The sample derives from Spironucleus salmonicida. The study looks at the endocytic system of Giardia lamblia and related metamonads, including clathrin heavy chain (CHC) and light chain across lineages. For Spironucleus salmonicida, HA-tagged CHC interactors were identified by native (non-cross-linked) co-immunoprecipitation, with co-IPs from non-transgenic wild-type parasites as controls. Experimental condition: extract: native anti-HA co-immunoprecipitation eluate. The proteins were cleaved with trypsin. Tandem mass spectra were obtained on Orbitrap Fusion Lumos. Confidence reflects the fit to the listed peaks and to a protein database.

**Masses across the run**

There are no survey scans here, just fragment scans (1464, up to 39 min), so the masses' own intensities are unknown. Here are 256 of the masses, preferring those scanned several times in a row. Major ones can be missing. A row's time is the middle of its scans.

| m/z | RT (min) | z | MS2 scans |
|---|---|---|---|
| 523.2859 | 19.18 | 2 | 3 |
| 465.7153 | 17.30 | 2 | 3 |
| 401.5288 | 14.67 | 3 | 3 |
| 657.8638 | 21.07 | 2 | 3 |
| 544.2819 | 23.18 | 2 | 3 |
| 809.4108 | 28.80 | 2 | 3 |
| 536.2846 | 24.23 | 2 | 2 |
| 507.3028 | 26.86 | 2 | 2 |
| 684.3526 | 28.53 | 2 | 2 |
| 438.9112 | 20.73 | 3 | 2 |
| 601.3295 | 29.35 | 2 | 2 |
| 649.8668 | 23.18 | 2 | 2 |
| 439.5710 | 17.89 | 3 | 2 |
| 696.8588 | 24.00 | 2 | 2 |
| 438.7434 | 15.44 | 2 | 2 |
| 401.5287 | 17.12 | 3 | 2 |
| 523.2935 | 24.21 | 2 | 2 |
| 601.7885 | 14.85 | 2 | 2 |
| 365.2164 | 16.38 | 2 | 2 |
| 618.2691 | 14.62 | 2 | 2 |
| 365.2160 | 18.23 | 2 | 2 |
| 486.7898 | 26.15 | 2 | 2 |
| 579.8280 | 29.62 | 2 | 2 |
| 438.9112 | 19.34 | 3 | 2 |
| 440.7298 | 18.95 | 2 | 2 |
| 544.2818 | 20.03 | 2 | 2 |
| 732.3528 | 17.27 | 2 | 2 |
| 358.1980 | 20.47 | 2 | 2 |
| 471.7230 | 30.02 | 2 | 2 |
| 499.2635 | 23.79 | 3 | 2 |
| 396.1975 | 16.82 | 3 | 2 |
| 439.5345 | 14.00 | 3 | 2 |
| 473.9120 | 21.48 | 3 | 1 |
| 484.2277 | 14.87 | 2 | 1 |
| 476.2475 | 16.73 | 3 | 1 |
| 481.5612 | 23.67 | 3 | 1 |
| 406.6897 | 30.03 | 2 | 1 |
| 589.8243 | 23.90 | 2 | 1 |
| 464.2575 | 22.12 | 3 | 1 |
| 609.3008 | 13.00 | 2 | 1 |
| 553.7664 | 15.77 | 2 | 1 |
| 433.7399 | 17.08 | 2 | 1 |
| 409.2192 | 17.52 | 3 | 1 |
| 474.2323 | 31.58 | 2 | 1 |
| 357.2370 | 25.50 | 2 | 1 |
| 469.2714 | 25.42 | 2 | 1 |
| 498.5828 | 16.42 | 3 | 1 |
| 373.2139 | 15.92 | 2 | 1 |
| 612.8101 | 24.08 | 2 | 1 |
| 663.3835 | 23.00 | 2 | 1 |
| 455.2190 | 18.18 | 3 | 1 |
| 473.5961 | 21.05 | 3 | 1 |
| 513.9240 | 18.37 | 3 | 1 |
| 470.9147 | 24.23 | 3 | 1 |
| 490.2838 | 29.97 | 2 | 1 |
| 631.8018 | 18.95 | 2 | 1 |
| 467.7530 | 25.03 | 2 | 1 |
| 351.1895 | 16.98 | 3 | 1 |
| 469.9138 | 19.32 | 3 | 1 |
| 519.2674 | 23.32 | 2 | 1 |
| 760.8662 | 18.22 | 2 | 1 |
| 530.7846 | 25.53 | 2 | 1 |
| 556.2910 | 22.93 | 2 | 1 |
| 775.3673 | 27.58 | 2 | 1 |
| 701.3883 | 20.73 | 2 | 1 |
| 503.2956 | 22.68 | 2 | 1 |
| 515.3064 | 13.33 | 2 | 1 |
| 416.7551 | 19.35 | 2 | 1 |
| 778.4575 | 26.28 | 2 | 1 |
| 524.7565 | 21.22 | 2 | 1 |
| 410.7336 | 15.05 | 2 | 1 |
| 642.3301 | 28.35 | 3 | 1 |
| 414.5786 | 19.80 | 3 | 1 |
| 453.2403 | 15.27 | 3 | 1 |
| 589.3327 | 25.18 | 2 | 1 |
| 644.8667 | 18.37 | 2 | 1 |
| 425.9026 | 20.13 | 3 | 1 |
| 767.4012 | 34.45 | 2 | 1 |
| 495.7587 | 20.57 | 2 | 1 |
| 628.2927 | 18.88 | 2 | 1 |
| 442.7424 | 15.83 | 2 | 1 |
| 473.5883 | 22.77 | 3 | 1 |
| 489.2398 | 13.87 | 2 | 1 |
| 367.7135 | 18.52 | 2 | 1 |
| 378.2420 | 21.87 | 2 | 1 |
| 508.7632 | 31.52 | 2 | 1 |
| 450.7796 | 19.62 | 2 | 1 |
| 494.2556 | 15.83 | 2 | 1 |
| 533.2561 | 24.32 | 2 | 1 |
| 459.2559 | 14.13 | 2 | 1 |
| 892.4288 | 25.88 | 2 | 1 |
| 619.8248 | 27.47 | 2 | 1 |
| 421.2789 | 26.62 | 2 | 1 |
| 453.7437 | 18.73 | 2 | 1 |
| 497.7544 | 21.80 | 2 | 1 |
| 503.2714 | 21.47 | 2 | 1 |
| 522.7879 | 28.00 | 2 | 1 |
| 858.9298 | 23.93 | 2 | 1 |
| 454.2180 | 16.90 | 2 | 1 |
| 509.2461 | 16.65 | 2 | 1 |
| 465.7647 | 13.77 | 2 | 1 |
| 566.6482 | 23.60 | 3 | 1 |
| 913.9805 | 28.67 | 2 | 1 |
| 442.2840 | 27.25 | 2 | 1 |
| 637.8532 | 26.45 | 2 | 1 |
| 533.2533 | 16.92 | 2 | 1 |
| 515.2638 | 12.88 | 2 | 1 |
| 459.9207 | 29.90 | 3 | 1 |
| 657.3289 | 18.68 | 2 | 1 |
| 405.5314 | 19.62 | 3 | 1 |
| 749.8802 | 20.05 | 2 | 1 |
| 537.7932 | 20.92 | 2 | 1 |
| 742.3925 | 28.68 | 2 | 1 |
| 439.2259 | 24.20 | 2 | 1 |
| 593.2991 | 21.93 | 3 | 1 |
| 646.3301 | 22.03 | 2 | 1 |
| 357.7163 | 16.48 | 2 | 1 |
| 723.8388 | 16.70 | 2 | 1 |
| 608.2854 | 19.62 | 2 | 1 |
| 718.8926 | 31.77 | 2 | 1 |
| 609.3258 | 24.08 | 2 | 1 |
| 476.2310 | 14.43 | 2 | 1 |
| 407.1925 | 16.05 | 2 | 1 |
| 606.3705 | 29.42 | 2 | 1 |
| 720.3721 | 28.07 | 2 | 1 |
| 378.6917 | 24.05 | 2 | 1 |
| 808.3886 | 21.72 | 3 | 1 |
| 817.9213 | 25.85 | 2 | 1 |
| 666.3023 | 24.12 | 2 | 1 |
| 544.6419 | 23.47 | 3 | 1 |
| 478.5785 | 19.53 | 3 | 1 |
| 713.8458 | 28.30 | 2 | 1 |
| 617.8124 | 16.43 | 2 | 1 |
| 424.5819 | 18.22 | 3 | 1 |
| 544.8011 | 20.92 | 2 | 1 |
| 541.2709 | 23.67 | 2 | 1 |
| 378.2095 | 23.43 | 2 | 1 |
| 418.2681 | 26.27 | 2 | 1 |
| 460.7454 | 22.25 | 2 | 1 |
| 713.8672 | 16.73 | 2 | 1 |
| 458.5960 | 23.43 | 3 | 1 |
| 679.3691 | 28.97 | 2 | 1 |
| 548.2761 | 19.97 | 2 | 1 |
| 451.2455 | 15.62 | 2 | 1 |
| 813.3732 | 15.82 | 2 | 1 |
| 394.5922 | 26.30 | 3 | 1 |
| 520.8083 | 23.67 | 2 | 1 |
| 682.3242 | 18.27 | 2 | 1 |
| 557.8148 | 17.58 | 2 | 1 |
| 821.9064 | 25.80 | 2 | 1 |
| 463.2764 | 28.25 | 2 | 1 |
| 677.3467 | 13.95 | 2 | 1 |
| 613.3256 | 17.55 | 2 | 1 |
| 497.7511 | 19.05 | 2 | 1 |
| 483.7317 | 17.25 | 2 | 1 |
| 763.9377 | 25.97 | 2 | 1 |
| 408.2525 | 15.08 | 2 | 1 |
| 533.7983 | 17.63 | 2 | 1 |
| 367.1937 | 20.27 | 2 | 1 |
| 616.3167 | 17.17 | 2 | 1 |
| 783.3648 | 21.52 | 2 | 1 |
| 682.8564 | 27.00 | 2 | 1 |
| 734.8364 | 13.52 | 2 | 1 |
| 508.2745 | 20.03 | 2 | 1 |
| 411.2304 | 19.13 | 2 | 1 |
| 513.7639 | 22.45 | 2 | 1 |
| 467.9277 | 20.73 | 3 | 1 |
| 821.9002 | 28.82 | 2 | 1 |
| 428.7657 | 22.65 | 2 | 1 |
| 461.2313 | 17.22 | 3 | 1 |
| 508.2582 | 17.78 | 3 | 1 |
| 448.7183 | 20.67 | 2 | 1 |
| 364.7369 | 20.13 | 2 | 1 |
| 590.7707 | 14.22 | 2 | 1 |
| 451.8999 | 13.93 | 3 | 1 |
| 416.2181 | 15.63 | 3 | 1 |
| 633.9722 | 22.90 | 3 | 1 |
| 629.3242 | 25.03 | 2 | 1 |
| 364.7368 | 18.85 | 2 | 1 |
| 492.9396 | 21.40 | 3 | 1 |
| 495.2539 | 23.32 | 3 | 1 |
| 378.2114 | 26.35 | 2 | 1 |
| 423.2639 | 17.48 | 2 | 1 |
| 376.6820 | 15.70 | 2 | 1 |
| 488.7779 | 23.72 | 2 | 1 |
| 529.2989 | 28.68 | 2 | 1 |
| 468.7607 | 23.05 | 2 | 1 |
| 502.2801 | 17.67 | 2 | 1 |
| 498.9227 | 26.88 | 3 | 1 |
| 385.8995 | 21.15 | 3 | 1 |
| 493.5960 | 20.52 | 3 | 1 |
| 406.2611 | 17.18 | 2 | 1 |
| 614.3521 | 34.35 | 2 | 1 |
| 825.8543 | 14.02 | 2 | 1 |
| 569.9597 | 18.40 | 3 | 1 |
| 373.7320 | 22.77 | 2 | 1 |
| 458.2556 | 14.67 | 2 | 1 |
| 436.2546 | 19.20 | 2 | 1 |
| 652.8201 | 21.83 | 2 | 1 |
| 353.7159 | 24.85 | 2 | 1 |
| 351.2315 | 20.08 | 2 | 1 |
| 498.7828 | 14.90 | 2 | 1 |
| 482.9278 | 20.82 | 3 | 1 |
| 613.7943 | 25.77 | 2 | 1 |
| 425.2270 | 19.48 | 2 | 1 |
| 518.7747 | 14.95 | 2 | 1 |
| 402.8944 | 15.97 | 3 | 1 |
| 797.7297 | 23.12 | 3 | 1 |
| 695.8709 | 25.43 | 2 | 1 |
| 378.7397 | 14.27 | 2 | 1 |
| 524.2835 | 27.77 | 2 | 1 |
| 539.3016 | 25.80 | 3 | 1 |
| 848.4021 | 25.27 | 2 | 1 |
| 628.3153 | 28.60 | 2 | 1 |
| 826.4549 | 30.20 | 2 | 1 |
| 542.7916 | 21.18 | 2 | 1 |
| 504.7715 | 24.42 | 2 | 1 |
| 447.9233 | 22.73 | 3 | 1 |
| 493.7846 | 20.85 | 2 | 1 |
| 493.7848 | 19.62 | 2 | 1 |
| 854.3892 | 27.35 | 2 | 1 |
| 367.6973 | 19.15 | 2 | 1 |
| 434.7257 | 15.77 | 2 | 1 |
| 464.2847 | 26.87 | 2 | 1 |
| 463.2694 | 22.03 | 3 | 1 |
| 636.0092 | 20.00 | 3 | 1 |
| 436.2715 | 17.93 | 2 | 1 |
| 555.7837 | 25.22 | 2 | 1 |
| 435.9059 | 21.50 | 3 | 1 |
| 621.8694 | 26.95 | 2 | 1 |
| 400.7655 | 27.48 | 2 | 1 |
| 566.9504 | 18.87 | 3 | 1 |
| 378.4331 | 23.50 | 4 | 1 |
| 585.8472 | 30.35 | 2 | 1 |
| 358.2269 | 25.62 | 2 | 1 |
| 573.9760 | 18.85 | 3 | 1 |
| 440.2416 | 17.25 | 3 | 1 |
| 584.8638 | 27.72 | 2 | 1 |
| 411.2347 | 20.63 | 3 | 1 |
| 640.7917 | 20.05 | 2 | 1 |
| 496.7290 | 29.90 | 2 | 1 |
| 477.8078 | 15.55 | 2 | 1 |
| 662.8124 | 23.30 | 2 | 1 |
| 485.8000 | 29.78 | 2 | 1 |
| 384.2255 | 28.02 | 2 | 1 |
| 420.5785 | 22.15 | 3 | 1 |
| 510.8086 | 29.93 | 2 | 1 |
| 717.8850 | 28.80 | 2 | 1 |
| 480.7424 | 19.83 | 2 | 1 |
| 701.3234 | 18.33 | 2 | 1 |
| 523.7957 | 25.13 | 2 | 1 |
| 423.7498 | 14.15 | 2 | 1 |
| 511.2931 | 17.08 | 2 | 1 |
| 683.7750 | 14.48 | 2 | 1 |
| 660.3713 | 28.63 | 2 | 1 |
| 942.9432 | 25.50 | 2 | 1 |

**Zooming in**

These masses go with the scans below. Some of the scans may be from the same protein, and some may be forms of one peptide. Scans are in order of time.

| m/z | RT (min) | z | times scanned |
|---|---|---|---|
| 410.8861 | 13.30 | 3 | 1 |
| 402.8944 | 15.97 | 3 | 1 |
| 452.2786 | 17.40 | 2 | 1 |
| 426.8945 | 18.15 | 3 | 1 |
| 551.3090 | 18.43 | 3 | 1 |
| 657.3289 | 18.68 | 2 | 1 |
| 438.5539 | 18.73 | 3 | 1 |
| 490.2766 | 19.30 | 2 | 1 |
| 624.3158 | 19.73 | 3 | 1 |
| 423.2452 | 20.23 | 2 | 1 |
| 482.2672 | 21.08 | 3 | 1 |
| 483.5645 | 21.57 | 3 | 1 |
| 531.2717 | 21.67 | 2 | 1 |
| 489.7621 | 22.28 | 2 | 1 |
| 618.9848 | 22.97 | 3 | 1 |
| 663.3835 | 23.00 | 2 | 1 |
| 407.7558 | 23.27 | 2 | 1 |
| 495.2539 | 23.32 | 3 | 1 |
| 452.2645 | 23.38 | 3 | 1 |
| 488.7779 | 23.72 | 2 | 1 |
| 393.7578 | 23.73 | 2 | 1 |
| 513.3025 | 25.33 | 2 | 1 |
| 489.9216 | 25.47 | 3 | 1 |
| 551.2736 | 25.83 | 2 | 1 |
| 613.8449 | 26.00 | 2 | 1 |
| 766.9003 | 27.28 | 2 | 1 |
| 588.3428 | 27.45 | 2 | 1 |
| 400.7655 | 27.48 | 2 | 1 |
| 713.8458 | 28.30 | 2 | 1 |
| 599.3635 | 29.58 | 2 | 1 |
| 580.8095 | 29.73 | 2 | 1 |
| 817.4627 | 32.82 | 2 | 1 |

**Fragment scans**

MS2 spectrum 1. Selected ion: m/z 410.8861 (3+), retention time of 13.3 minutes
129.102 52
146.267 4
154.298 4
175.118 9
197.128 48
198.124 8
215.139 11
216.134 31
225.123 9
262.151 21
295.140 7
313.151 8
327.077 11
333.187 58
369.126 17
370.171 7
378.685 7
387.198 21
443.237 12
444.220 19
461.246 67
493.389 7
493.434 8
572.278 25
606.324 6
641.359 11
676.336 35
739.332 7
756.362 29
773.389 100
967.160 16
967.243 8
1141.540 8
Call: ELSKPSQQASR
Chance of being right: 99%
Alternatives: none
From: Katanin (p60) (SS50377_12613, V6M291)
Marked peaks: 175.118 = y1, 198.124 = internal-SK-H2O, 215.139 = a2, 216.134 = internal-SK, 225.123 = b2-H2O, 262.151 = y2, 295.140 = internal-PSQ-H2O, 313.151 = internal-PSQ, 333.187 = y3, 378.685 = y7-NH3(2+), 387.198 = y7(2+), 443.237 = y4-H2O, 444.220 = y4-NH3, 461.246 = y4, 572.278 = y5-NH3, 676.336 = y6, 756.362 = y7-NH3, 773.389 = y7

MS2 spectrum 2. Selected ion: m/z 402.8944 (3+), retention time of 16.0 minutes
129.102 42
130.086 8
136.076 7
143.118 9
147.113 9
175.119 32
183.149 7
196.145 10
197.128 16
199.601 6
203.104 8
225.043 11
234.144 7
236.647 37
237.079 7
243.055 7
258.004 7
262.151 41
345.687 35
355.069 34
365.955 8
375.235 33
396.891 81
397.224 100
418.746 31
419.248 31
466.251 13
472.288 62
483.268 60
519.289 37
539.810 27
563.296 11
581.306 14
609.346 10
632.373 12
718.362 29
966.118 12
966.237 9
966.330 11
Call: QLEARHPISR
Chance of being right: 99%
Alternatives: none
From: TCP-1 chaperonin subunit alpha (SS50377_18986, V6LAZ6)
Marked peaks: 175.119 = y1, 236.647 = y4(2+), 262.151 = y2, 375.235 = y3, 396.891 = precursor-H2O(3+), 397.224 = precursor-H2O(3+) iso1, 418.746 = y7(2+), 419.248 = y7(2+) iso1, 472.288 = y4, 483.268 = y8(2+), 539.810 = y9(2+), 581.306 = b5-NH3, 609.346 = y5, 718.362 = b6-NH3

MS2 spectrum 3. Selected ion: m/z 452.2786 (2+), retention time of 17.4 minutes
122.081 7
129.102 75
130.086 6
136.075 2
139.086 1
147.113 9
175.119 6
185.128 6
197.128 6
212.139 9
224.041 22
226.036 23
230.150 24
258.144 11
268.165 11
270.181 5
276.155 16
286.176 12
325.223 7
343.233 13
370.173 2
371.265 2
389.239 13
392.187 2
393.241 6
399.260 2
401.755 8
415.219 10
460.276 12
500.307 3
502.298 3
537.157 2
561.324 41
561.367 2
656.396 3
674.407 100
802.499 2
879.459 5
Call: TKITALEK
Chance of being right: 99%
Alternatives: none
From: Uncharacterized protein (SS50377_12046, V6LTE7)
Marked peaks: 129.102 = y1-H2O, 130.086 = y1-NH3, 147.113 = y1, 185.128 = internal-AL, 212.139 = b2-H2O, 230.150 = b2, 258.144 = y2-H2O, 268.165 = internal-ITA-H2O, 276.155 = y2, 286.176 = internal-ITA, 325.223 = b3-H2O, 343.233 = b3, 389.239 = y3, 393.241 = y7-NH3(2+), 399.260 = internal-ITAL, 401.755 = y7(2+), 415.219 = internal-TALE, 460.276 = y4, 561.324 = y5, 656.396 = y6-H2O, 674.407 = y6, 802.499 = y7

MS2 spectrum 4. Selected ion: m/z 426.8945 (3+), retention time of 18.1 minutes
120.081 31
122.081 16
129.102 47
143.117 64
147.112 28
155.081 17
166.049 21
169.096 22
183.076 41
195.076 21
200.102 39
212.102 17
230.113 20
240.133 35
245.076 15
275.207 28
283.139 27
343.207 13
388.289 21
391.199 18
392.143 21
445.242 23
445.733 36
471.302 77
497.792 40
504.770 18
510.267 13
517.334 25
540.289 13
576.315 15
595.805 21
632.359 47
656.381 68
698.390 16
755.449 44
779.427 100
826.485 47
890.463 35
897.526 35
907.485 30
Call: AQATQFDEIKK
Chance of being right: 99%
Alternatives: none
From: Uncharacterized protein (SS50377_12046, V6LTE7)
Marked peaks: 120.081 = F immonium, 129.102 = y1-H2O, 147.112 = y1, 183.076 = b2-NH3, 200.102 = b2, 212.102 = internal-TQ-H2O, 230.113 = internal-TQ, 245.076 = internal-DE, 275.207 = y2, 388.289 = y3, 392.143 = internal-FDE, 445.242 = y7-H2O(2+), 445.733 = y7-NH3(2+), 504.770 = y8(2+), 517.334 = y4, 540.289 = y9(2+), 595.805 = y10-NH3(2+), 632.359 = y5, 779.427 = y6, 890.463 = y7-NH3, 907.485 = y7

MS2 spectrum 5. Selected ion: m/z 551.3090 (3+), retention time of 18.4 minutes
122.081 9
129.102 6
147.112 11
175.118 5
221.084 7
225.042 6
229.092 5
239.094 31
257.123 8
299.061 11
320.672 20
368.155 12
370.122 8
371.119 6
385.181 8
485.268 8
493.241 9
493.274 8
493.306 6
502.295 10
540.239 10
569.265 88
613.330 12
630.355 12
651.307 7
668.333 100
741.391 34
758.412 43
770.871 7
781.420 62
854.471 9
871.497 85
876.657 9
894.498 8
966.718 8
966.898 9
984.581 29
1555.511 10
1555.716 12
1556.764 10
Call: KPDNNVIIQQQQVK
Chance of being right: 99%
Alternatives: none
From: TCP-1 chaperonin subunit alpha (SS50377_18986, V6LAZ6)
Marked peaks: 129.102 = y1-H2O, 147.112 = y1, 229.092 = internal-NN, 257.123 = internal-QQ, 385.181 = internal-QQQ, 485.268 = y4-NH3, 502.295 = y4, 540.239 = internal-PDNNV, 569.265 = b5, 613.330 = y5-NH3, 630.355 = y5, 651.307 = b6-NH3, 668.333 = b6, 741.391 = y6-NH3, 758.412 = y6, 781.420 = b7, 854.471 = y7-NH3, 871.497 = y7, 894.498 = b8, 984.581 = y8

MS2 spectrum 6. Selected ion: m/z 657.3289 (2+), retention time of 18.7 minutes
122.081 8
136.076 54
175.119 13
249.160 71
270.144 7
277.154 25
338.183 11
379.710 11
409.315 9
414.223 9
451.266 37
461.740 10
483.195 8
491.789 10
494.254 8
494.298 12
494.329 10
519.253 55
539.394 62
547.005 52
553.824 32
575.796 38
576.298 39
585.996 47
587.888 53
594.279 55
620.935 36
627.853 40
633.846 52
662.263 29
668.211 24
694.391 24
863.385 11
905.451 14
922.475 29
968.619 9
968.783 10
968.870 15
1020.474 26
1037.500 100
Call: YLDNNKDIYR
Chance of being right: 99%
Alternatives: none
From: Signal recognition particle subunit SRP68 (SS50377_10433, V6M722)
Marked peaks: 136.076 = Y immonium, 175.119 = y1, 249.160 = a2, 277.154 = b2, 338.183 = y2, 451.266 = y3, 461.740 = y7(2+), 519.253 = y8(2+), 575.796 = y9(2+), 576.298 = y9(2+) iso1, 694.391 = y5, 863.385 = b7, 905.451 = y7-NH3, 922.475 = y7, 1020.474 = y8-NH3, 1037.500 = y8

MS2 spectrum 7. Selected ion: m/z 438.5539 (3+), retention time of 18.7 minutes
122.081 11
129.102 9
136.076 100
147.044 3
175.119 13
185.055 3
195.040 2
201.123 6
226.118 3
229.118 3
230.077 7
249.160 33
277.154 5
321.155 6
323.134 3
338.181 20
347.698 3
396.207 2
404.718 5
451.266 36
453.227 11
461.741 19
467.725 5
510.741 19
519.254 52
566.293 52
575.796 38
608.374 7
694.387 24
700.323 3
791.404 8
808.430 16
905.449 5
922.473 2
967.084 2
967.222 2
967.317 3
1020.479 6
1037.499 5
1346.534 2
Same neutral mass as scan 6, in a different charge state and at about the same time. The peaks in common include that scan's y2, y3, y5, y7, y7(2+), y8, y8(2+) and y9(2+).
Call: YLDNNKDIYR
Chance of being right: 99%
Alternatives: none
From: Signal recognition particle subunit SRP68 (SS50377_10433, V6M722)
Marked peaks: 136.076 = Y immonium, 175.119 = y1, 201.123 = internal-LD-CO, 229.118 = internal-LD, 230.077 = internal-DN, 249.160 = a2, 277.154 = b2, 321.155 = y2-NH3, 338.181 = y2, 347.698 = y5(2+), 396.207 = y6-NH3(2+), 404.718 = y6(2+), 451.266 = y3, 453.227 = y7-NH3(2+), 461.741 = y7(2+), 510.741 = y8-NH3(2+), 519.254 = y8(2+), 566.293 = y4, 575.796 = y9(2+), 694.387 = y5, 791.404 = y6-NH3, 808.430 = y6, 905.449 = y7-NH3, 922.473 = y7, 1020.479 = y8-NH3, 1037.499 = y8

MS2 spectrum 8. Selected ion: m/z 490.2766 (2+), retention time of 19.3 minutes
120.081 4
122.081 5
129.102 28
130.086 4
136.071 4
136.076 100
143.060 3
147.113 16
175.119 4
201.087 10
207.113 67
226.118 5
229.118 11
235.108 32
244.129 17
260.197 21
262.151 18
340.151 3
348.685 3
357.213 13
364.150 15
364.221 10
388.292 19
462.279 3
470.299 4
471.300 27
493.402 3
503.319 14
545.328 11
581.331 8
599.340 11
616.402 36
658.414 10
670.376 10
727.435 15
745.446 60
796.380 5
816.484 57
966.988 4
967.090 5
Call: YAEIDKLK
Chance of being right: 99%
Alternatives: none
From: Uncharacterized protein (SS50377_12046, V6LTE7)
Marked peaks: 129.102 = y1-H2O, 130.086 = y1-NH3, 136.076 = Y immonium, 147.113 = y1, 201.087 = internal-AE, 207.113 = a2, 229.118 = internal-ID, 235.108 = b2, 244.129 = internal-DK, 260.197 = y2, 357.213 = internal-IDK, 364.150 = b3, 364.221 = y6-H2O(2+), 388.292 = y3, 470.299 = internal-IDKL, 503.319 = y4, 616.402 = y5, 727.435 = y6-H2O, 745.446 = y6, 816.484 = y7

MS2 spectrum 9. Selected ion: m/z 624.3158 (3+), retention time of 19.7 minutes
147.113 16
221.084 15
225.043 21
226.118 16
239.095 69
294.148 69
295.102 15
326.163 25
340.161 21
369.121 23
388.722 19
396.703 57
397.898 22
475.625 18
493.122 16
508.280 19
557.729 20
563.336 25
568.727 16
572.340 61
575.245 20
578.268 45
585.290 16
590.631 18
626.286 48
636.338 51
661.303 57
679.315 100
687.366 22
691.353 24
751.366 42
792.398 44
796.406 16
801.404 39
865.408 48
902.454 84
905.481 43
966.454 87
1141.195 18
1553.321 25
Call: TPQNTHLITNDGATIM[Oxidation]K
Chance of being right: 99%
Alternatives: none
From: TCP-1 chaperonin subunit alpha (SS50377_18986, V6LAZ6)
Marked peaks: 147.113 = y1, 226.118 = internal-PQ, 294.148 = y2, 340.161 = b6(2+), 396.703 = b7(2+), 508.280 = y4, 572.340 = y6-CH4SO, 578.268 = internal-PQNTH, 590.631 = y16(3+), 636.338 = y6, 661.303 = b6-H2O, 679.315 = b6, 687.366 = y7-CH4SO, 691.353 = internal-PQNTHL, 751.366 = y7, 792.398 = b7, 801.404 = y8-CH4SO, 865.408 = y8, 902.454 = y9-CH4SO, 905.481 = b8, 966.454 = y9

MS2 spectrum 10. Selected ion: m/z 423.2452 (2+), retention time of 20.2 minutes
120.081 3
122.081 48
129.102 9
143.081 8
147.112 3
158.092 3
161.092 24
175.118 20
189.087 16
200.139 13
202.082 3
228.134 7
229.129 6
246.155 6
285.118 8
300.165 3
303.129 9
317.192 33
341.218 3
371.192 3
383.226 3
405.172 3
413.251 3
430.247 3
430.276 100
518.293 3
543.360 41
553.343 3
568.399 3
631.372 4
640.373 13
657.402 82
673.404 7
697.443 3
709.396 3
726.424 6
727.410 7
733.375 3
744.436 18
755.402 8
Call: TSNILAAR
Chance of being right: 99%
Alternatives: none
From: TCP-1 chaperonin subunit alpha (SS50377_18986, V6LAZ6)
Marked peaks: 143.081 = internal-AA, 158.092 = y1-NH3, 161.092 = a2, 175.118 = y1, 189.087 = b2, 200.139 = internal-NI-CO, 202.082 = internal-SN, 228.134 = internal-NI, 229.129 = y2-NH3, 246.155 = y2, 285.118 = b3-H2O, 300.165 = y3-NH3, 303.129 = b3, 317.192 = y3, 341.218 = internal-NIL, 413.251 = y4-NH3, 430.276 = y4, 543.360 = y5, 640.373 = y6-NH3, 657.402 = y6, 726.424 = y7-H2O, 727.410 = y7-NH3, 744.436 = y7

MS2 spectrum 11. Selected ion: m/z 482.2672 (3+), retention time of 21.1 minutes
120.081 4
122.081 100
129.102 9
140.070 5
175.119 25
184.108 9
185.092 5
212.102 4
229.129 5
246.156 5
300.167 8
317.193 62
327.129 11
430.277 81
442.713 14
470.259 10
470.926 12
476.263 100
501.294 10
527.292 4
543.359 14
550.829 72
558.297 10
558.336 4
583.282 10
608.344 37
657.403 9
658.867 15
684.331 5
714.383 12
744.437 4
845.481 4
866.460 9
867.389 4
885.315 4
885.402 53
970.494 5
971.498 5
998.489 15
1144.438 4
Compared with scan 10, this peptide measures about 599.30 Da heavier. The peaks in common include that scan's y1, y2, y3, y4, y5, y6 and y7.
Call: QTDVRTSNILAAR
Chance of being right: 99%
Alternatives: none
From: TCP-1 chaperonin subunit alpha (SS50377_18986, V6LAZ6)
Marked peaks: 175.119 = y1, 212.102 = b2-H2O, 229.129 = y2-NH3, 246.156 = y2, 300.167 = y3-NH3, 317.193 = y3, 327.129 = b3-H2O, 430.277 = y4, 442.713 = b8-H2O(2+), 476.263 = precursor-H2O(3+), 501.294 = y9(2+), 543.359 = y5, 550.829 = y10(2+), 583.282 = b5-NH3, 608.344 = y11(2+), 657.403 = y6, 658.867 = y12(2+), 684.331 = b6-NH3, 744.437 = y7, 845.481 = y8, 885.402 = b8-NH3, 998.489 = b9-NH3

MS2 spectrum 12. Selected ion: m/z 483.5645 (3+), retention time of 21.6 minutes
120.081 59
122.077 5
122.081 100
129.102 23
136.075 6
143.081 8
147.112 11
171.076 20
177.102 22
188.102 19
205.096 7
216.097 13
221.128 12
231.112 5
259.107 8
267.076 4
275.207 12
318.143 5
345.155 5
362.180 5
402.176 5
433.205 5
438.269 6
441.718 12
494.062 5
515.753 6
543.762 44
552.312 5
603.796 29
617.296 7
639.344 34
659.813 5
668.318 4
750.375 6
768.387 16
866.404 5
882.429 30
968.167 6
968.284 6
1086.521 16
Call: NTFGFNESNYKK
Chance of being right: 99%
Alternatives: none
From: Signal recognition particle subunit SRP68 (SS50377_10433, V6M722)
Marked peaks: 120.081 = F immonium, 129.102 = y1-H2O, 136.075 = Y immonium, 147.112 = y1, 177.102 = internal-FG-CO, 188.102 = a2, 205.096 = internal-FG, 216.097 = b2, 275.207 = y2, 345.155 = b3-H2O, 402.176 = b4-H2O, 433.205 = y7-NH3(2+), 438.269 = y3, 441.718 = y7(2+), 543.762 = y9(2+), 552.312 = y4, 617.296 = y10(2+), 639.344 = y5, 750.375 = y6-H2O, 768.387 = y6, 882.429 = y7, 1086.521 = y9

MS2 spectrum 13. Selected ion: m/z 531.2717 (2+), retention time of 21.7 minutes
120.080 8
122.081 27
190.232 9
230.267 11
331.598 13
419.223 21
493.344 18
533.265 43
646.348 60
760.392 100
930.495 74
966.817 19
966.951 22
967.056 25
Call: MGINLNSQGK
Chance of being right: 95%
Alternatives: none
From: TCP-1 chaperonin subunit alpha (SS50377_18986, V6LAZ6)
Marked peaks: 419.223 = y4, 533.265 = y5, 646.348 = y6, 760.392 = y7, 930.495 = y9

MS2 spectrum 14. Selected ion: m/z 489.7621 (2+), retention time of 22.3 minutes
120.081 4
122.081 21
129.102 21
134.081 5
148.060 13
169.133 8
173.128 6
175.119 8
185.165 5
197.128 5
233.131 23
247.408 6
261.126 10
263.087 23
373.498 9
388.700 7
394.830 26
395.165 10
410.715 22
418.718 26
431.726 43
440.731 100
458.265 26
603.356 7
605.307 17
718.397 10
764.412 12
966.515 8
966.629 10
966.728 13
Call: M[Oxidation]LIKTIDE
Chance of being right: 90%
Alternatives: none
From: ASF1 like histone chaperone domain-containing protein (SS50377_17194, V6LF59)
Marked peaks: 148.060 = y1, 197.128 = b2-CH4SO, 233.131 = a2, 261.126 = b2, 263.087 = y2, 603.356 = b5, 605.307 = y5, 718.397 = y6

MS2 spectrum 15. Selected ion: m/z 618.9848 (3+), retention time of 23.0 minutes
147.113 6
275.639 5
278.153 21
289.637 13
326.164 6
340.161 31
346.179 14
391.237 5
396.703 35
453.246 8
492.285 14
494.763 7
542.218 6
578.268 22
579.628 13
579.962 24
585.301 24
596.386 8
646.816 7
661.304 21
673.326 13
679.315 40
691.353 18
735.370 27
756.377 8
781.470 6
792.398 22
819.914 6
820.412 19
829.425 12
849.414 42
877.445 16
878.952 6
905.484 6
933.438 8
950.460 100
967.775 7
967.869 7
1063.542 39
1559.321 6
Compared with scan 9, the neutral mass is about 15.99 Da lighter. Shared peaks include that scan's b6, b6(2+), b7, b7(2+), b8 and y1. Shifted by that mass: that scan's y2 to 278.153, y4 to 492.285, y7 to 735.370, y8 to 849.414, y9 to 950.460.
Call: TPQNTHLITNDGATIMK
Chance of being right: 95%
Alternatives: none
From: TCP-1 chaperonin subunit alpha (SS50377_18986, V6LAZ6)
Marked peaks: 147.113 = y1, 278.153 = y2, 340.161 = b6(2+), 346.179 = internal-TIM, 391.237 = y3, 396.703 = b7(2+), 453.246 = b8(2+), 492.285 = y4, 494.763 = b9-H2O(2+), 578.268 = internal-PQNTH, 585.301 = y16(3+), 646.816 = b12(2+), 661.304 = b6-H2O, 673.326 = b13-H2O(2+), 679.315 = b6, 691.353 = internal-PQNTHL, 735.370 = y7, 756.377 = y14-NH3(2+), 792.398 = b7, 819.914 = y15-H2O(2+), 820.412 = y15-NH3(2+), 849.414 = y8, 877.445 = y16(2+), 905.484 = b8, 933.438 = y9-NH3, 950.460 = y9, 1063.542 = y10

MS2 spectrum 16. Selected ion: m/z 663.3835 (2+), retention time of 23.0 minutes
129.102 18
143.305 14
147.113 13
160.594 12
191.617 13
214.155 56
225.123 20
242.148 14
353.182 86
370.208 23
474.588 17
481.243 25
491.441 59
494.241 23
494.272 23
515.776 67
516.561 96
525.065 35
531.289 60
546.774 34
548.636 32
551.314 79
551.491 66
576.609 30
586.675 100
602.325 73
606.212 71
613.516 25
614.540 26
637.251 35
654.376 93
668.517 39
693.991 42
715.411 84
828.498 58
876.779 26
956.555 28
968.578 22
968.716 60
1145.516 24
Call: QIQQLIAAQNAK
Chance of being right: 99%
Alternatives: none
From: PHD-finger domain-containing protein (SS50377_15063, V6LW54)
Marked peaks: 129.102 = y1-H2O, 147.113 = y1, 214.155 = a2, 225.123 = b2-NH3, 242.148 = b2, 353.182 = b3-NH3, 370.208 = b3, 481.243 = b4-NH3, 531.289 = y5, 602.325 = y6, 654.376 = precursor-H2O(2+), 715.411 = y7, 828.498 = y8, 956.555 = y9

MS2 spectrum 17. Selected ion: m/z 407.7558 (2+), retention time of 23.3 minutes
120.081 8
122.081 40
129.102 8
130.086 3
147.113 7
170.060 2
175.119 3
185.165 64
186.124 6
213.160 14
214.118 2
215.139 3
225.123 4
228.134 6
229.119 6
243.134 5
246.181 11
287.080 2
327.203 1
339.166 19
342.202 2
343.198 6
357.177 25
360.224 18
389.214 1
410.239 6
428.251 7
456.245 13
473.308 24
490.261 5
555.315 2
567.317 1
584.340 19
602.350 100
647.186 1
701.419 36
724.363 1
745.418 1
Call: LVELNVK
Chance of being right: 98%
Alternatives: none
From: Uncharacterized protein (SS50377_12046, V6LTE7)
Marked peaks: 129.102 = y1-H2O, 130.086 = y1-NH3, 147.113 = y1, 185.165 = a2, 186.124 = internal-NV-CO, 213.160 = b2, 214.118 = internal-NV, 215.139 = internal-EL-CO, 225.123 = internal-EL-H2O, 228.134 = internal-LN, 229.119 = internal-VE, 243.134 = internal-EL, 246.181 = y2, 327.203 = internal-LNV, 339.166 = internal-ELN-H2O, 342.202 = b3, 343.198 = y3-NH3, 357.177 = internal-ELN, 360.224 = y3, 456.245 = internal-VELN, 473.308 = y4, 584.340 = y5-H2O, 602.350 = y5, 701.419 = y6

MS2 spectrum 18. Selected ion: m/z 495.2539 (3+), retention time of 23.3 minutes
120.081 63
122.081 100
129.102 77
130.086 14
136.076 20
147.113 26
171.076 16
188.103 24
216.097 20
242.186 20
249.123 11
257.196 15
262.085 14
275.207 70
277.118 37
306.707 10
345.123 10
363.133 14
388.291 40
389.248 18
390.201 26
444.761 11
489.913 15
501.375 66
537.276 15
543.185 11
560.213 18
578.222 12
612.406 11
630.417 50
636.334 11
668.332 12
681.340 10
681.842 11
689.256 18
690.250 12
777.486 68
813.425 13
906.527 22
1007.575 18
Call: NTM[Oxidation]NTEFELIKK
Chance of being right: 99%
Alternatives: none
From: Uncharacterized protein (SS50377_12046, V6LTE7)
Marked peaks: 120.081 = F immonium, 129.102 = y1-H2O, 130.086 = y1-NH3, 147.113 = y1, 188.103 = a2, 216.097 = b2, 242.186 = internal-IK, 249.123 = internal-EF-CO, 257.196 = y2-H2O, 262.085 = internal-M[Oxidation]N, 275.207 = y2, 277.118 = internal-EF, 306.707 = y5-H2O(2+), 345.123 = b3-H2O, 363.133 = b3, 388.291 = y3, 389.248 = y6(2+), 390.201 = internal-FEL, 444.761 = y7-H2O(2+), 501.375 = y4, 560.213 = b5-H2O, 578.222 = b5, 612.406 = y5-H2O, 630.417 = y5, 689.256 = b6-H2O, 777.486 = y6, 906.527 = y7, 1007.575 = y8

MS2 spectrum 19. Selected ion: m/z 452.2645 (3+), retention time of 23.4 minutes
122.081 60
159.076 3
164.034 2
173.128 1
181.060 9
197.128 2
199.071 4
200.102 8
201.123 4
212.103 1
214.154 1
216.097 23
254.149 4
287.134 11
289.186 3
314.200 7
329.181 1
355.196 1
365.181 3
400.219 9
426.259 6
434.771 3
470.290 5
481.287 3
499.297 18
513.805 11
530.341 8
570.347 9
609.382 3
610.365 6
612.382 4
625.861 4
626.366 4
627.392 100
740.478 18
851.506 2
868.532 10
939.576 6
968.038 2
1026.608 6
Call: SQLSAQLPNLRK
Chance of being right: 99%
Alternatives: none
From: Signal recognition particle subunit SRP68 (SS50377_10433, V6M722)
Marked peaks: 159.076 = internal-SA, 173.128 = internal-LS-CO, 199.071 = b2-NH3, 200.102 = internal-AQ, 201.123 = internal-LS, 212.103 = internal-PN, 216.097 = b2, 287.134 = internal-SAQ, 314.200 = y5(2+), 329.181 = b3, 400.219 = internal-QLSA, 426.259 = y7-NH3(2+), 434.771 = y7(2+), 470.290 = y8(2+), 481.287 = internal-PNLR, 513.805 = y9(2+), 530.341 = y4, 570.347 = y10(2+), 610.365 = y5-NH3, 625.861 = y11-NH3(2+), 626.366 = y11-NH3(2+) iso1, 627.392 = y5, 740.478 = y6, 851.506 = y7-NH3, 868.532 = y7, 939.576 = y8, 1026.608 = y9

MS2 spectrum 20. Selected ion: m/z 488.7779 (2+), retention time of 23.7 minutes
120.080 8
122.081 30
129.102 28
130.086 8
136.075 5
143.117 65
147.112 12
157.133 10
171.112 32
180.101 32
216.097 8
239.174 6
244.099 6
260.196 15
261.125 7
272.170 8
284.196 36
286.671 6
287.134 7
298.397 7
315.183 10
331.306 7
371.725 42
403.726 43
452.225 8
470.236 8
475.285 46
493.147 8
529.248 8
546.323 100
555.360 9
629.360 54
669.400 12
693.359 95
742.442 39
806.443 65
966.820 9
Call: GLLM[Oxidation]ASQIK
Chance of being right: 99%
Alternatives: none
From: Signal recognition particle subunit SRP68 (SS50377_10433, V6M722)
Marked peaks: 129.102 = y1-H2O, 130.086 = y1-NH3, 143.117 = a2, 147.112 = y1, 171.112 = b2, 216.097 = internal-SQ, 260.196 = y2, 261.125 = internal-LM[Oxidation], 284.196 = b3, 287.134 = internal-ASQ, 371.725 = y7-CH4SO(2+), 403.726 = y7(2+), 475.285 = y4, 546.323 = y5, 629.360 = y6-CH4SO, 693.359 = y6, 742.442 = y7-CH4SO, 806.443 = y7

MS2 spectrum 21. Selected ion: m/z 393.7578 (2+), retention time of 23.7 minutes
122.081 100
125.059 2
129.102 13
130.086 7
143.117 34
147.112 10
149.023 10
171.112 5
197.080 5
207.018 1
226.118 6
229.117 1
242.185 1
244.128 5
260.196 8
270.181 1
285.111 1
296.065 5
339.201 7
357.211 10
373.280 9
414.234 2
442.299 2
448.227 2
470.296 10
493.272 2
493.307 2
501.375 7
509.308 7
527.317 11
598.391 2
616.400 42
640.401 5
Call: GIDKLLK
Chance of being right: 55%
Alternatives: GLDKLLK, probability 35%
From: TCP-1 chaperonin subunit alpha (SS50377_18986, V6LAZ6)
Marked peaks for the leading candidate: 129.102 = y1-H2O, 130.086 = y1-NH3, 143.117 = a2, 147.112 = y1, 171.112 = b2, 229.117 = internal-ID, 242.185 = y2-H2O, 244.128 = internal-DK, 260.196 = y2, 357.211 = internal-IDK, 373.280 = y3, 414.234 = b4, 470.296 = internal-IDKL, 501.375 = y4, 509.308 = b5-H2O, 527.317 = b5, 598.391 = y5-H2O, 616.400 = y5, 640.401 = b6

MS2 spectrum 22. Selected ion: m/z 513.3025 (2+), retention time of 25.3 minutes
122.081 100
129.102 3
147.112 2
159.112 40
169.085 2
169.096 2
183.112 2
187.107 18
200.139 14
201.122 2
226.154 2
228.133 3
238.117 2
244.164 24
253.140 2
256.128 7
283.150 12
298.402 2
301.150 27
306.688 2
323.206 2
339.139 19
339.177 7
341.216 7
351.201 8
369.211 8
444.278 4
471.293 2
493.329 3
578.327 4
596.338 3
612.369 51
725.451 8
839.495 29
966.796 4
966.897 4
Call: SVNLPASLPK
Chance of being right: 99%
Alternatives: none
From: ASF1 like histone chaperone domain-containing protein (SS50377_17194, V6LF59)
Marked peaks: 129.102 = y1-H2O, 147.112 = y1, 159.112 = a2, 169.096 = b2-H2O, 183.112 = internal-SL-H2O, 187.107 = b2, 200.139 = internal-NL-CO, 201.122 = internal-SL, 226.154 = y2-H2O, 228.133 = internal-NL, 238.117 = internal-PAS-H2O, 244.164 = y2, 256.128 = internal-PAS, 301.150 = b3, 306.688 = y6(2+), 369.211 = internal-LPAS, 444.278 = y4, 612.369 = y6, 725.451 = y7, 839.495 = y8

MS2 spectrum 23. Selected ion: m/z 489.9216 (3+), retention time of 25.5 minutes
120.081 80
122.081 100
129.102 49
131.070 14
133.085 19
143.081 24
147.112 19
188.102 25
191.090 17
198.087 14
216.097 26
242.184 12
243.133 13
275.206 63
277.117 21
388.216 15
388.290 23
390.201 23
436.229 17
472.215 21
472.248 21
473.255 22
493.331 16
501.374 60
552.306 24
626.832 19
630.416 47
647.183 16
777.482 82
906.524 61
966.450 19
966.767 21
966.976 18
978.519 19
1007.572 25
Against scan 18, the neutral mass is about 16.00 Da lighter. Recurring here: scan 18's y1, y2, y3, y4, y5, y6, y7 and y8.
Call: NTMNTEFELIKK
Chance of being right: 99%
Alternatives: none
From: Uncharacterized protein (SS50377_12046, V6LTE7)
Marked peaks: 120.081 = F immonium, 129.102 = y1-H2O, 147.112 = y1, 188.102 = a2, 198.087 = b2-H2O, 216.097 = b2, 242.184 = internal-IK, 243.133 = internal-EL, 275.206 = y2, 277.117 = internal-EF, 388.290 = y3, 390.201 = internal-FEL, 501.374 = y4, 552.306 = y9-H2O(2+), 626.832 = y10(2+), 630.416 = y5, 777.482 = y6, 906.524 = y7, 1007.572 = y8

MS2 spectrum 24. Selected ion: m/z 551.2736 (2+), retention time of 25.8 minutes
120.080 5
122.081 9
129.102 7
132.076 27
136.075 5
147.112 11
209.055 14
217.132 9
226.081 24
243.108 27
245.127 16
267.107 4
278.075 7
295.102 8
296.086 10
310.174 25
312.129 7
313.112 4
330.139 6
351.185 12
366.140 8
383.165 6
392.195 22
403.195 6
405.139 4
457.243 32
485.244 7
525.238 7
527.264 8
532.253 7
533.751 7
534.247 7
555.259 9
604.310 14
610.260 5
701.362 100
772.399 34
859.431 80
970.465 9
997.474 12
Call: NQSAPFFYK
Chance of being right: 99%
Alternatives: none
From: Signal recognition particle subunit SRP68 (SS50377_10433, V6M722)
Marked peaks: 120.080 = F immonium, 129.102 = y1-H2O, 136.075 = Y immonium, 147.112 = y1, 217.132 = internal-PF-CO, 226.081 = b2-NH3, 243.108 = b2, 245.127 = internal-PF, 310.174 = y2, 312.129 = b3-H2O, 313.112 = b3-NH3, 330.139 = b3, 351.185 = y5(2+), 383.165 = b4-H2O, 392.195 = internal-PFF, 403.195 = internal-SAPF, 457.243 = y3, 485.244 = y8-H2O(2+), 555.259 = internal-PFFY, 604.310 = y4, 701.362 = y5, 772.399 = y6, 859.431 = y7, 970.465 = y8-NH3

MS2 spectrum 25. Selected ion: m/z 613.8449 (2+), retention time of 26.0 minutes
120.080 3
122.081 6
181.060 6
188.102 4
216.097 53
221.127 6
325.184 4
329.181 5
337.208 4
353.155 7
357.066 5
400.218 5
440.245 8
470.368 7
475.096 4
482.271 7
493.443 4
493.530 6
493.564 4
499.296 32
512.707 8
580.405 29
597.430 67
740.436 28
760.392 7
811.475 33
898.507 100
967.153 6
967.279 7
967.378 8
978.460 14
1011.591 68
Compared with scan 19, the neutral mass is about 128.10 Da lighter. The peaks in common include scan 19's b2 and b3. Shifted by that mass: scan 19's y5 to 499.296 (y4 here), y7 to 740.436 (y6 here), y8 to 811.475 (y7 here), y9 to 898.507 (y8 here).
Call: SQLSAQLPNLR
Chance of being right: 99%
Alternatives: none
From: Signal recognition particle subunit SRP68 (SS50377_10433, V6M722)
Marked peaks: 188.102 = a2, 216.097 = b2, 325.184 = internal-LPN, 329.181 = b3, 400.218 = internal-QLSA, 482.271 = y4-NH3, 499.296 = y4, 740.436 = y6, 811.475 = y7, 898.507 = y8, 1011.591 = y9

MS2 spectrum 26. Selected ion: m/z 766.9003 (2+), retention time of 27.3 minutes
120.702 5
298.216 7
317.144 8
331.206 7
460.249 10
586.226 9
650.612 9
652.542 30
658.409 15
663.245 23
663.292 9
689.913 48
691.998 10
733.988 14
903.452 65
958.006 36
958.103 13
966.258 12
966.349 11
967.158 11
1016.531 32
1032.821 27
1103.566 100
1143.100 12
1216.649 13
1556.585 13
Call: ASSAISLSQLDEGVR
Chance of being right: 90%
Alternatives: none
From: Signal recognition particle subunit SRP68 (SS50377_10433, V6M722)
Marked peaks: 317.144 = b4, 331.206 = y3, 460.249 = y4, 903.452 = y8, 1016.531 = y9, 1103.566 = y10, 1216.649 = y11

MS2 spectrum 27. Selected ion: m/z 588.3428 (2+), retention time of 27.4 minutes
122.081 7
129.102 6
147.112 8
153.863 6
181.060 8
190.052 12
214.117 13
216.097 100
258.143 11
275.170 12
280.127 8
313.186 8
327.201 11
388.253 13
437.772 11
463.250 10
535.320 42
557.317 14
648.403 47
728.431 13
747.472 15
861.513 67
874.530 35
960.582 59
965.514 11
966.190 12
Call: SQVNVIFIQK
Chance of being right: 99%
Alternatives: none
From: TCP-1 chaperonin subunit alpha (SS50377_18986, V6LAZ6)
Marked peaks: 129.102 = y1-H2O, 147.112 = y1, 214.117 = internal-VN, 216.097 = b2, 258.143 = y2-NH3, 275.170 = y2, 313.186 = internal-VNV, 327.201 = internal-NVI, 388.253 = y3, 535.320 = y4, 648.403 = y5, 747.472 = y6, 861.513 = y7, 960.582 = y8

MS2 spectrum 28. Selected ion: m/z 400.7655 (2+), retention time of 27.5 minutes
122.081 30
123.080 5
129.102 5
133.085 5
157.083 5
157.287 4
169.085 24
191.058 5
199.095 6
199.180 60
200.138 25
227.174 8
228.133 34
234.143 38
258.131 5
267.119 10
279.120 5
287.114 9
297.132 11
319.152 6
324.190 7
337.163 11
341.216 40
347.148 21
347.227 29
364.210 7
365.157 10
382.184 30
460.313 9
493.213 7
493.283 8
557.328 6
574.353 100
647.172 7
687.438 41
Call: LINILSK
Chance of being right: 70%
Alternatives: LINIISK, probability 25%
From: Uncharacterized protein (SS50377_10771, V6LZ36)
Marked peaks for the leading candidate: 129.102 = y1-H2O, 199.180 = a2, 200.138 = internal-IN-CO, 227.174 = b2, 228.133 = internal-IN, 234.143 = y2, 324.190 = b3-NH3, 341.216 = b3, 347.227 = y3, 460.313 = y4, 557.328 = y5-NH3, 574.353 = y5, 687.438 = y6

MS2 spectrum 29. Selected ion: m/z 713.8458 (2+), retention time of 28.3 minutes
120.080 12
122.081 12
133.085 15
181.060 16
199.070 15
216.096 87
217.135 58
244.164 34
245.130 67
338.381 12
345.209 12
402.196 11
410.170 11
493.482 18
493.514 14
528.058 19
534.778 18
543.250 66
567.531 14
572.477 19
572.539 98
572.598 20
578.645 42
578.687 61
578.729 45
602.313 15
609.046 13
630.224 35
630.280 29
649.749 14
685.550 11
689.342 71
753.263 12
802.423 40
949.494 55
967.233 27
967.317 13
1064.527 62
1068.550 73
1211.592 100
Call: SQFDFLSEQTPK
Chance of being right: 99%
Alternatives: none
From: UTP--glucose-1-phosphate uridylyltransferase (SS50377_17301, V6LEP8)
Marked peaks: 120.080 = F immonium, 199.070 = b2-NH3, 216.096 = b2, 244.164 = y2, 345.209 = y3, 410.170 = internal-FDF, 602.313 = y5, 689.342 = y6, 802.423 = y7, 949.494 = y8, 1064.527 = y9, 1211.592 = y10

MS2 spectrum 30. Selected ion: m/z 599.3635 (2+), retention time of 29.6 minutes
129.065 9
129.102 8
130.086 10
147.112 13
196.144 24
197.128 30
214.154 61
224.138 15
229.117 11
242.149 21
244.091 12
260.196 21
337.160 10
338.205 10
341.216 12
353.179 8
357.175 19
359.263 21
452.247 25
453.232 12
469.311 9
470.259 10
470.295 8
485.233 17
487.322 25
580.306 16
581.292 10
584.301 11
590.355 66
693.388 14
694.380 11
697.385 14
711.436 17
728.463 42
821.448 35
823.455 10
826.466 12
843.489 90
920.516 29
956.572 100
Call: QILDQIQVLK
Chance of being right: 99%
Alternatives: none
From: Uncharacterized protein (SS50377_12046, V6LTE7)
Marked peaks: 129.102 = y1-H2O, 130.086 = y1-NH3, 147.112 = y1, 214.154 = a2, 224.138 = b2-H2O, 229.117 = internal-LD, 242.149 = b2, 244.091 = internal-DQ, 260.196 = y2, 338.205 = b3-NH3, 341.216 = internal-IQV, 357.175 = internal-LDQ, 359.263 = y3, 452.247 = b4-H2O, 453.232 = b4-NH3, 469.311 = y4-H2O, 470.259 = b4, 470.295 = y4-NH3, 485.233 = internal-DQIQ, 487.322 = y4, 580.306 = b5-H2O, 581.292 = b5-NH3, 590.355 = precursor-H2O(2+), 693.388 = b6-H2O, 694.380 = b6-NH3, 711.436 = y6-NH3, 728.463 = y6, 821.448 = b7-H2O, 826.466 = y7-NH3, 843.489 = y7, 920.516 = b8-H2O, 956.572 = y8

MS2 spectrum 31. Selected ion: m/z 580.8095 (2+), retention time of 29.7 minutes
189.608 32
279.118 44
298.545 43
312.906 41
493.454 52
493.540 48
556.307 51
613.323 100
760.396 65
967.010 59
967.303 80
Call: GVLMFGPPGTGK
Chance of being right: 90%
Alternatives: none
From: Katanin (p60) (SS50377_12613, V6M291)
Marked peaks: 556.307 = y6, 613.323 = y7, 760.396 = y8

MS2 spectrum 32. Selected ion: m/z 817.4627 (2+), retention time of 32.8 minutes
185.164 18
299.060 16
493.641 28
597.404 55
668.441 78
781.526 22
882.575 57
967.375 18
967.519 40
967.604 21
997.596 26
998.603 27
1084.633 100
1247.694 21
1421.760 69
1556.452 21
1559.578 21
Call: VISSYSDTLAPLIVR
Chance of being right: 99%
Alternatives: none
From: TCP-1 chaperonin subunit alpha (SS50377_18986, V6LAZ6)
Marked peaks: 185.164 = a2, 597.404 = y5, 668.441 = y6, 781.526 = y7, 882.575 = y8, 997.596 = y9, 998.603 = y9 iso1, 1084.633 = y10, 1247.694 = y11, 1421.760 = y13

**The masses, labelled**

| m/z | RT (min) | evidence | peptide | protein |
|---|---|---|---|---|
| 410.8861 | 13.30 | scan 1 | ELSKPSQQASR | Katanin (p60) (V6M291) |
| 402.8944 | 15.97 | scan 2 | QLEARHPISR | TCP-1 chaperonin subunit alpha (V6LAZ6) |
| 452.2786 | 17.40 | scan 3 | TKITALEK | Uncharacterized protein (V6LTE7) |
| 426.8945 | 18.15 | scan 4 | AQATQFDEIKK | Uncharacterized protein (V6LTE7) |
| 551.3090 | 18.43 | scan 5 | KPDNNVIIQQQQVK | TCP-1 chaperonin subunit alpha (V6LAZ6) |
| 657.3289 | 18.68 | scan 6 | YLDNNKDIYR | Signal recognition particle subunit SRP68 (V6M722) |
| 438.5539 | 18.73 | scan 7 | YLDNNKDIYR | Signal recognition particle subunit SRP68 (V6M722) |
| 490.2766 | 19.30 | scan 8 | YAEIDKLK | Uncharacterized protein (V6LTE7) |
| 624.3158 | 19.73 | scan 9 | TPQNTHLITNDGATIM[Oxidation]K | TCP-1 chaperonin subunit alpha (V6LAZ6) |
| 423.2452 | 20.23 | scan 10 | TSNILAAR | TCP-1 chaperonin subunit alpha (V6LAZ6) |
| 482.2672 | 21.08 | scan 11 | QTDVRTSNILAAR | TCP-1 chaperonin subunit alpha (V6LAZ6) |
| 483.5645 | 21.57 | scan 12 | NTFGFNESNYKK | Signal recognition particle subunit SRP68 (V6M722) |
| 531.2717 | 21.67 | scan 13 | MGINLNSQGK | TCP-1 chaperonin subunit alpha (V6LAZ6) |
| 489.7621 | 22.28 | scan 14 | M[Oxidation]LIKTIDE | ASF1 like histone chaperone domain-containing protein (V6LF59) |
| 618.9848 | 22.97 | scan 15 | TPQNTHLITNDGATIMK | TCP-1 chaperonin subunit alpha (V6LAZ6) |
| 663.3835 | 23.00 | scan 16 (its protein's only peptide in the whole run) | QIQQLIAAQNAK | PHD-finger domain-containing protein (V6LW54) (rests on one peptide) |
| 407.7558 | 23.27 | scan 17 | LVELNVK | Uncharacterized protein (V6LTE7) |
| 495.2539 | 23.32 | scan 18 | NTM[Oxidation]NTEFELIKK | Uncharacterized protein (V6LTE7) |
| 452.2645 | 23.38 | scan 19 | SQLSAQLPNLRK | Signal recognition particle subunit SRP68 (V6M722) |
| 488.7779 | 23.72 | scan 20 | GLLM[Oxidation]ASQIK | Signal recognition particle subunit SRP68 (V6M722) |
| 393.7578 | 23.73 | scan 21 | GIDKLLK (I or L uncertain) | TCP-1 chaperonin subunit alpha (V6LAZ6) |
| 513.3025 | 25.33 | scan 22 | SVNLPASLPK | ASF1 like histone chaperone domain-containing protein (V6LF59) |
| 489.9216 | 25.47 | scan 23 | NTMNTEFELIKK | Uncharacterized protein (V6LTE7) |
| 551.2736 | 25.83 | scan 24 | NQSAPFFYK | Signal recognition particle subunit SRP68 (V6M722) |
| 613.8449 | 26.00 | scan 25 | SQLSAQLPNLR | Signal recognition particle subunit SRP68 (V6M722) |
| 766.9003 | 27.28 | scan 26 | ASSAISLSQLDEGVR | Signal recognition particle subunit SRP68 (V6M722) |
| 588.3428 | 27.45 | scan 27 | SQVNVIFIQK | TCP-1 chaperonin subunit alpha (V6LAZ6) |
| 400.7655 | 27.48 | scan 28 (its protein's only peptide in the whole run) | LINILSK (I or L uncertain) | Uncharacterized protein (V6LZ36) (rests on one peptide) |
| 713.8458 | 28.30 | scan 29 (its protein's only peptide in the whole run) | SQFDFLSEQTPK | UTP--glucose-1-phosphate uridylyltransferase (V6LEP8) (rests on one peptide) |
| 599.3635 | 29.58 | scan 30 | QILDQIQVLK | Uncharacterized protein (V6LTE7) |
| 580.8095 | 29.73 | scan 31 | GVLMFGPPGTGK | Katanin (p60) (V6M291) |
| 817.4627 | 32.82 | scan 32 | VISSYSDTLAPLIVR | TCP-1 chaperonin subunit alpha (V6LAZ6) |

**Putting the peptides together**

- Scans 1 and 31: 2 peptides of Katanin (p60) (SS50377_12613, V6M291). These scans cover residues 141-151 and 247-258 of its 492 residues.
- Scans 2, 5, 9, 10, 11, 13, 15, 21, 27 and 32: 9 peptides of TCP-1 chaperonin subunit alpha (SS50377_18986, V6LAZ6). These scans cover residues 11-23, 37-70, 156-170, 210-223, 271-280 and 458-467 of its 507 residues.
- Scans 3, 4, 8, 17, 18, 23 and 30: 6 peptides of Uncharacterized protein (SS50377_12046, V6LTE7). These scans cover residues 29-38, 129-136, 175-186, 209-216, 228-238 and 261-267 of its 416 residues.
- Scans 6, 7, 12, 19, 20, 24, 25 and 26: 7 peptides of Signal recognition particle subunit SRP68 (SS50377_10433, V6M722). These scans cover residues 15-26, 29-40, 48-56, 160-174, 450-458 and 466-475 of its 503 residues.
- Scans 14 and 22: 2 peptides of ASF1 like histone chaperone domain-containing protein (SS50377_17194, V6LF59). These scans cover residues 59-68 and 215-222 of its 222 residues.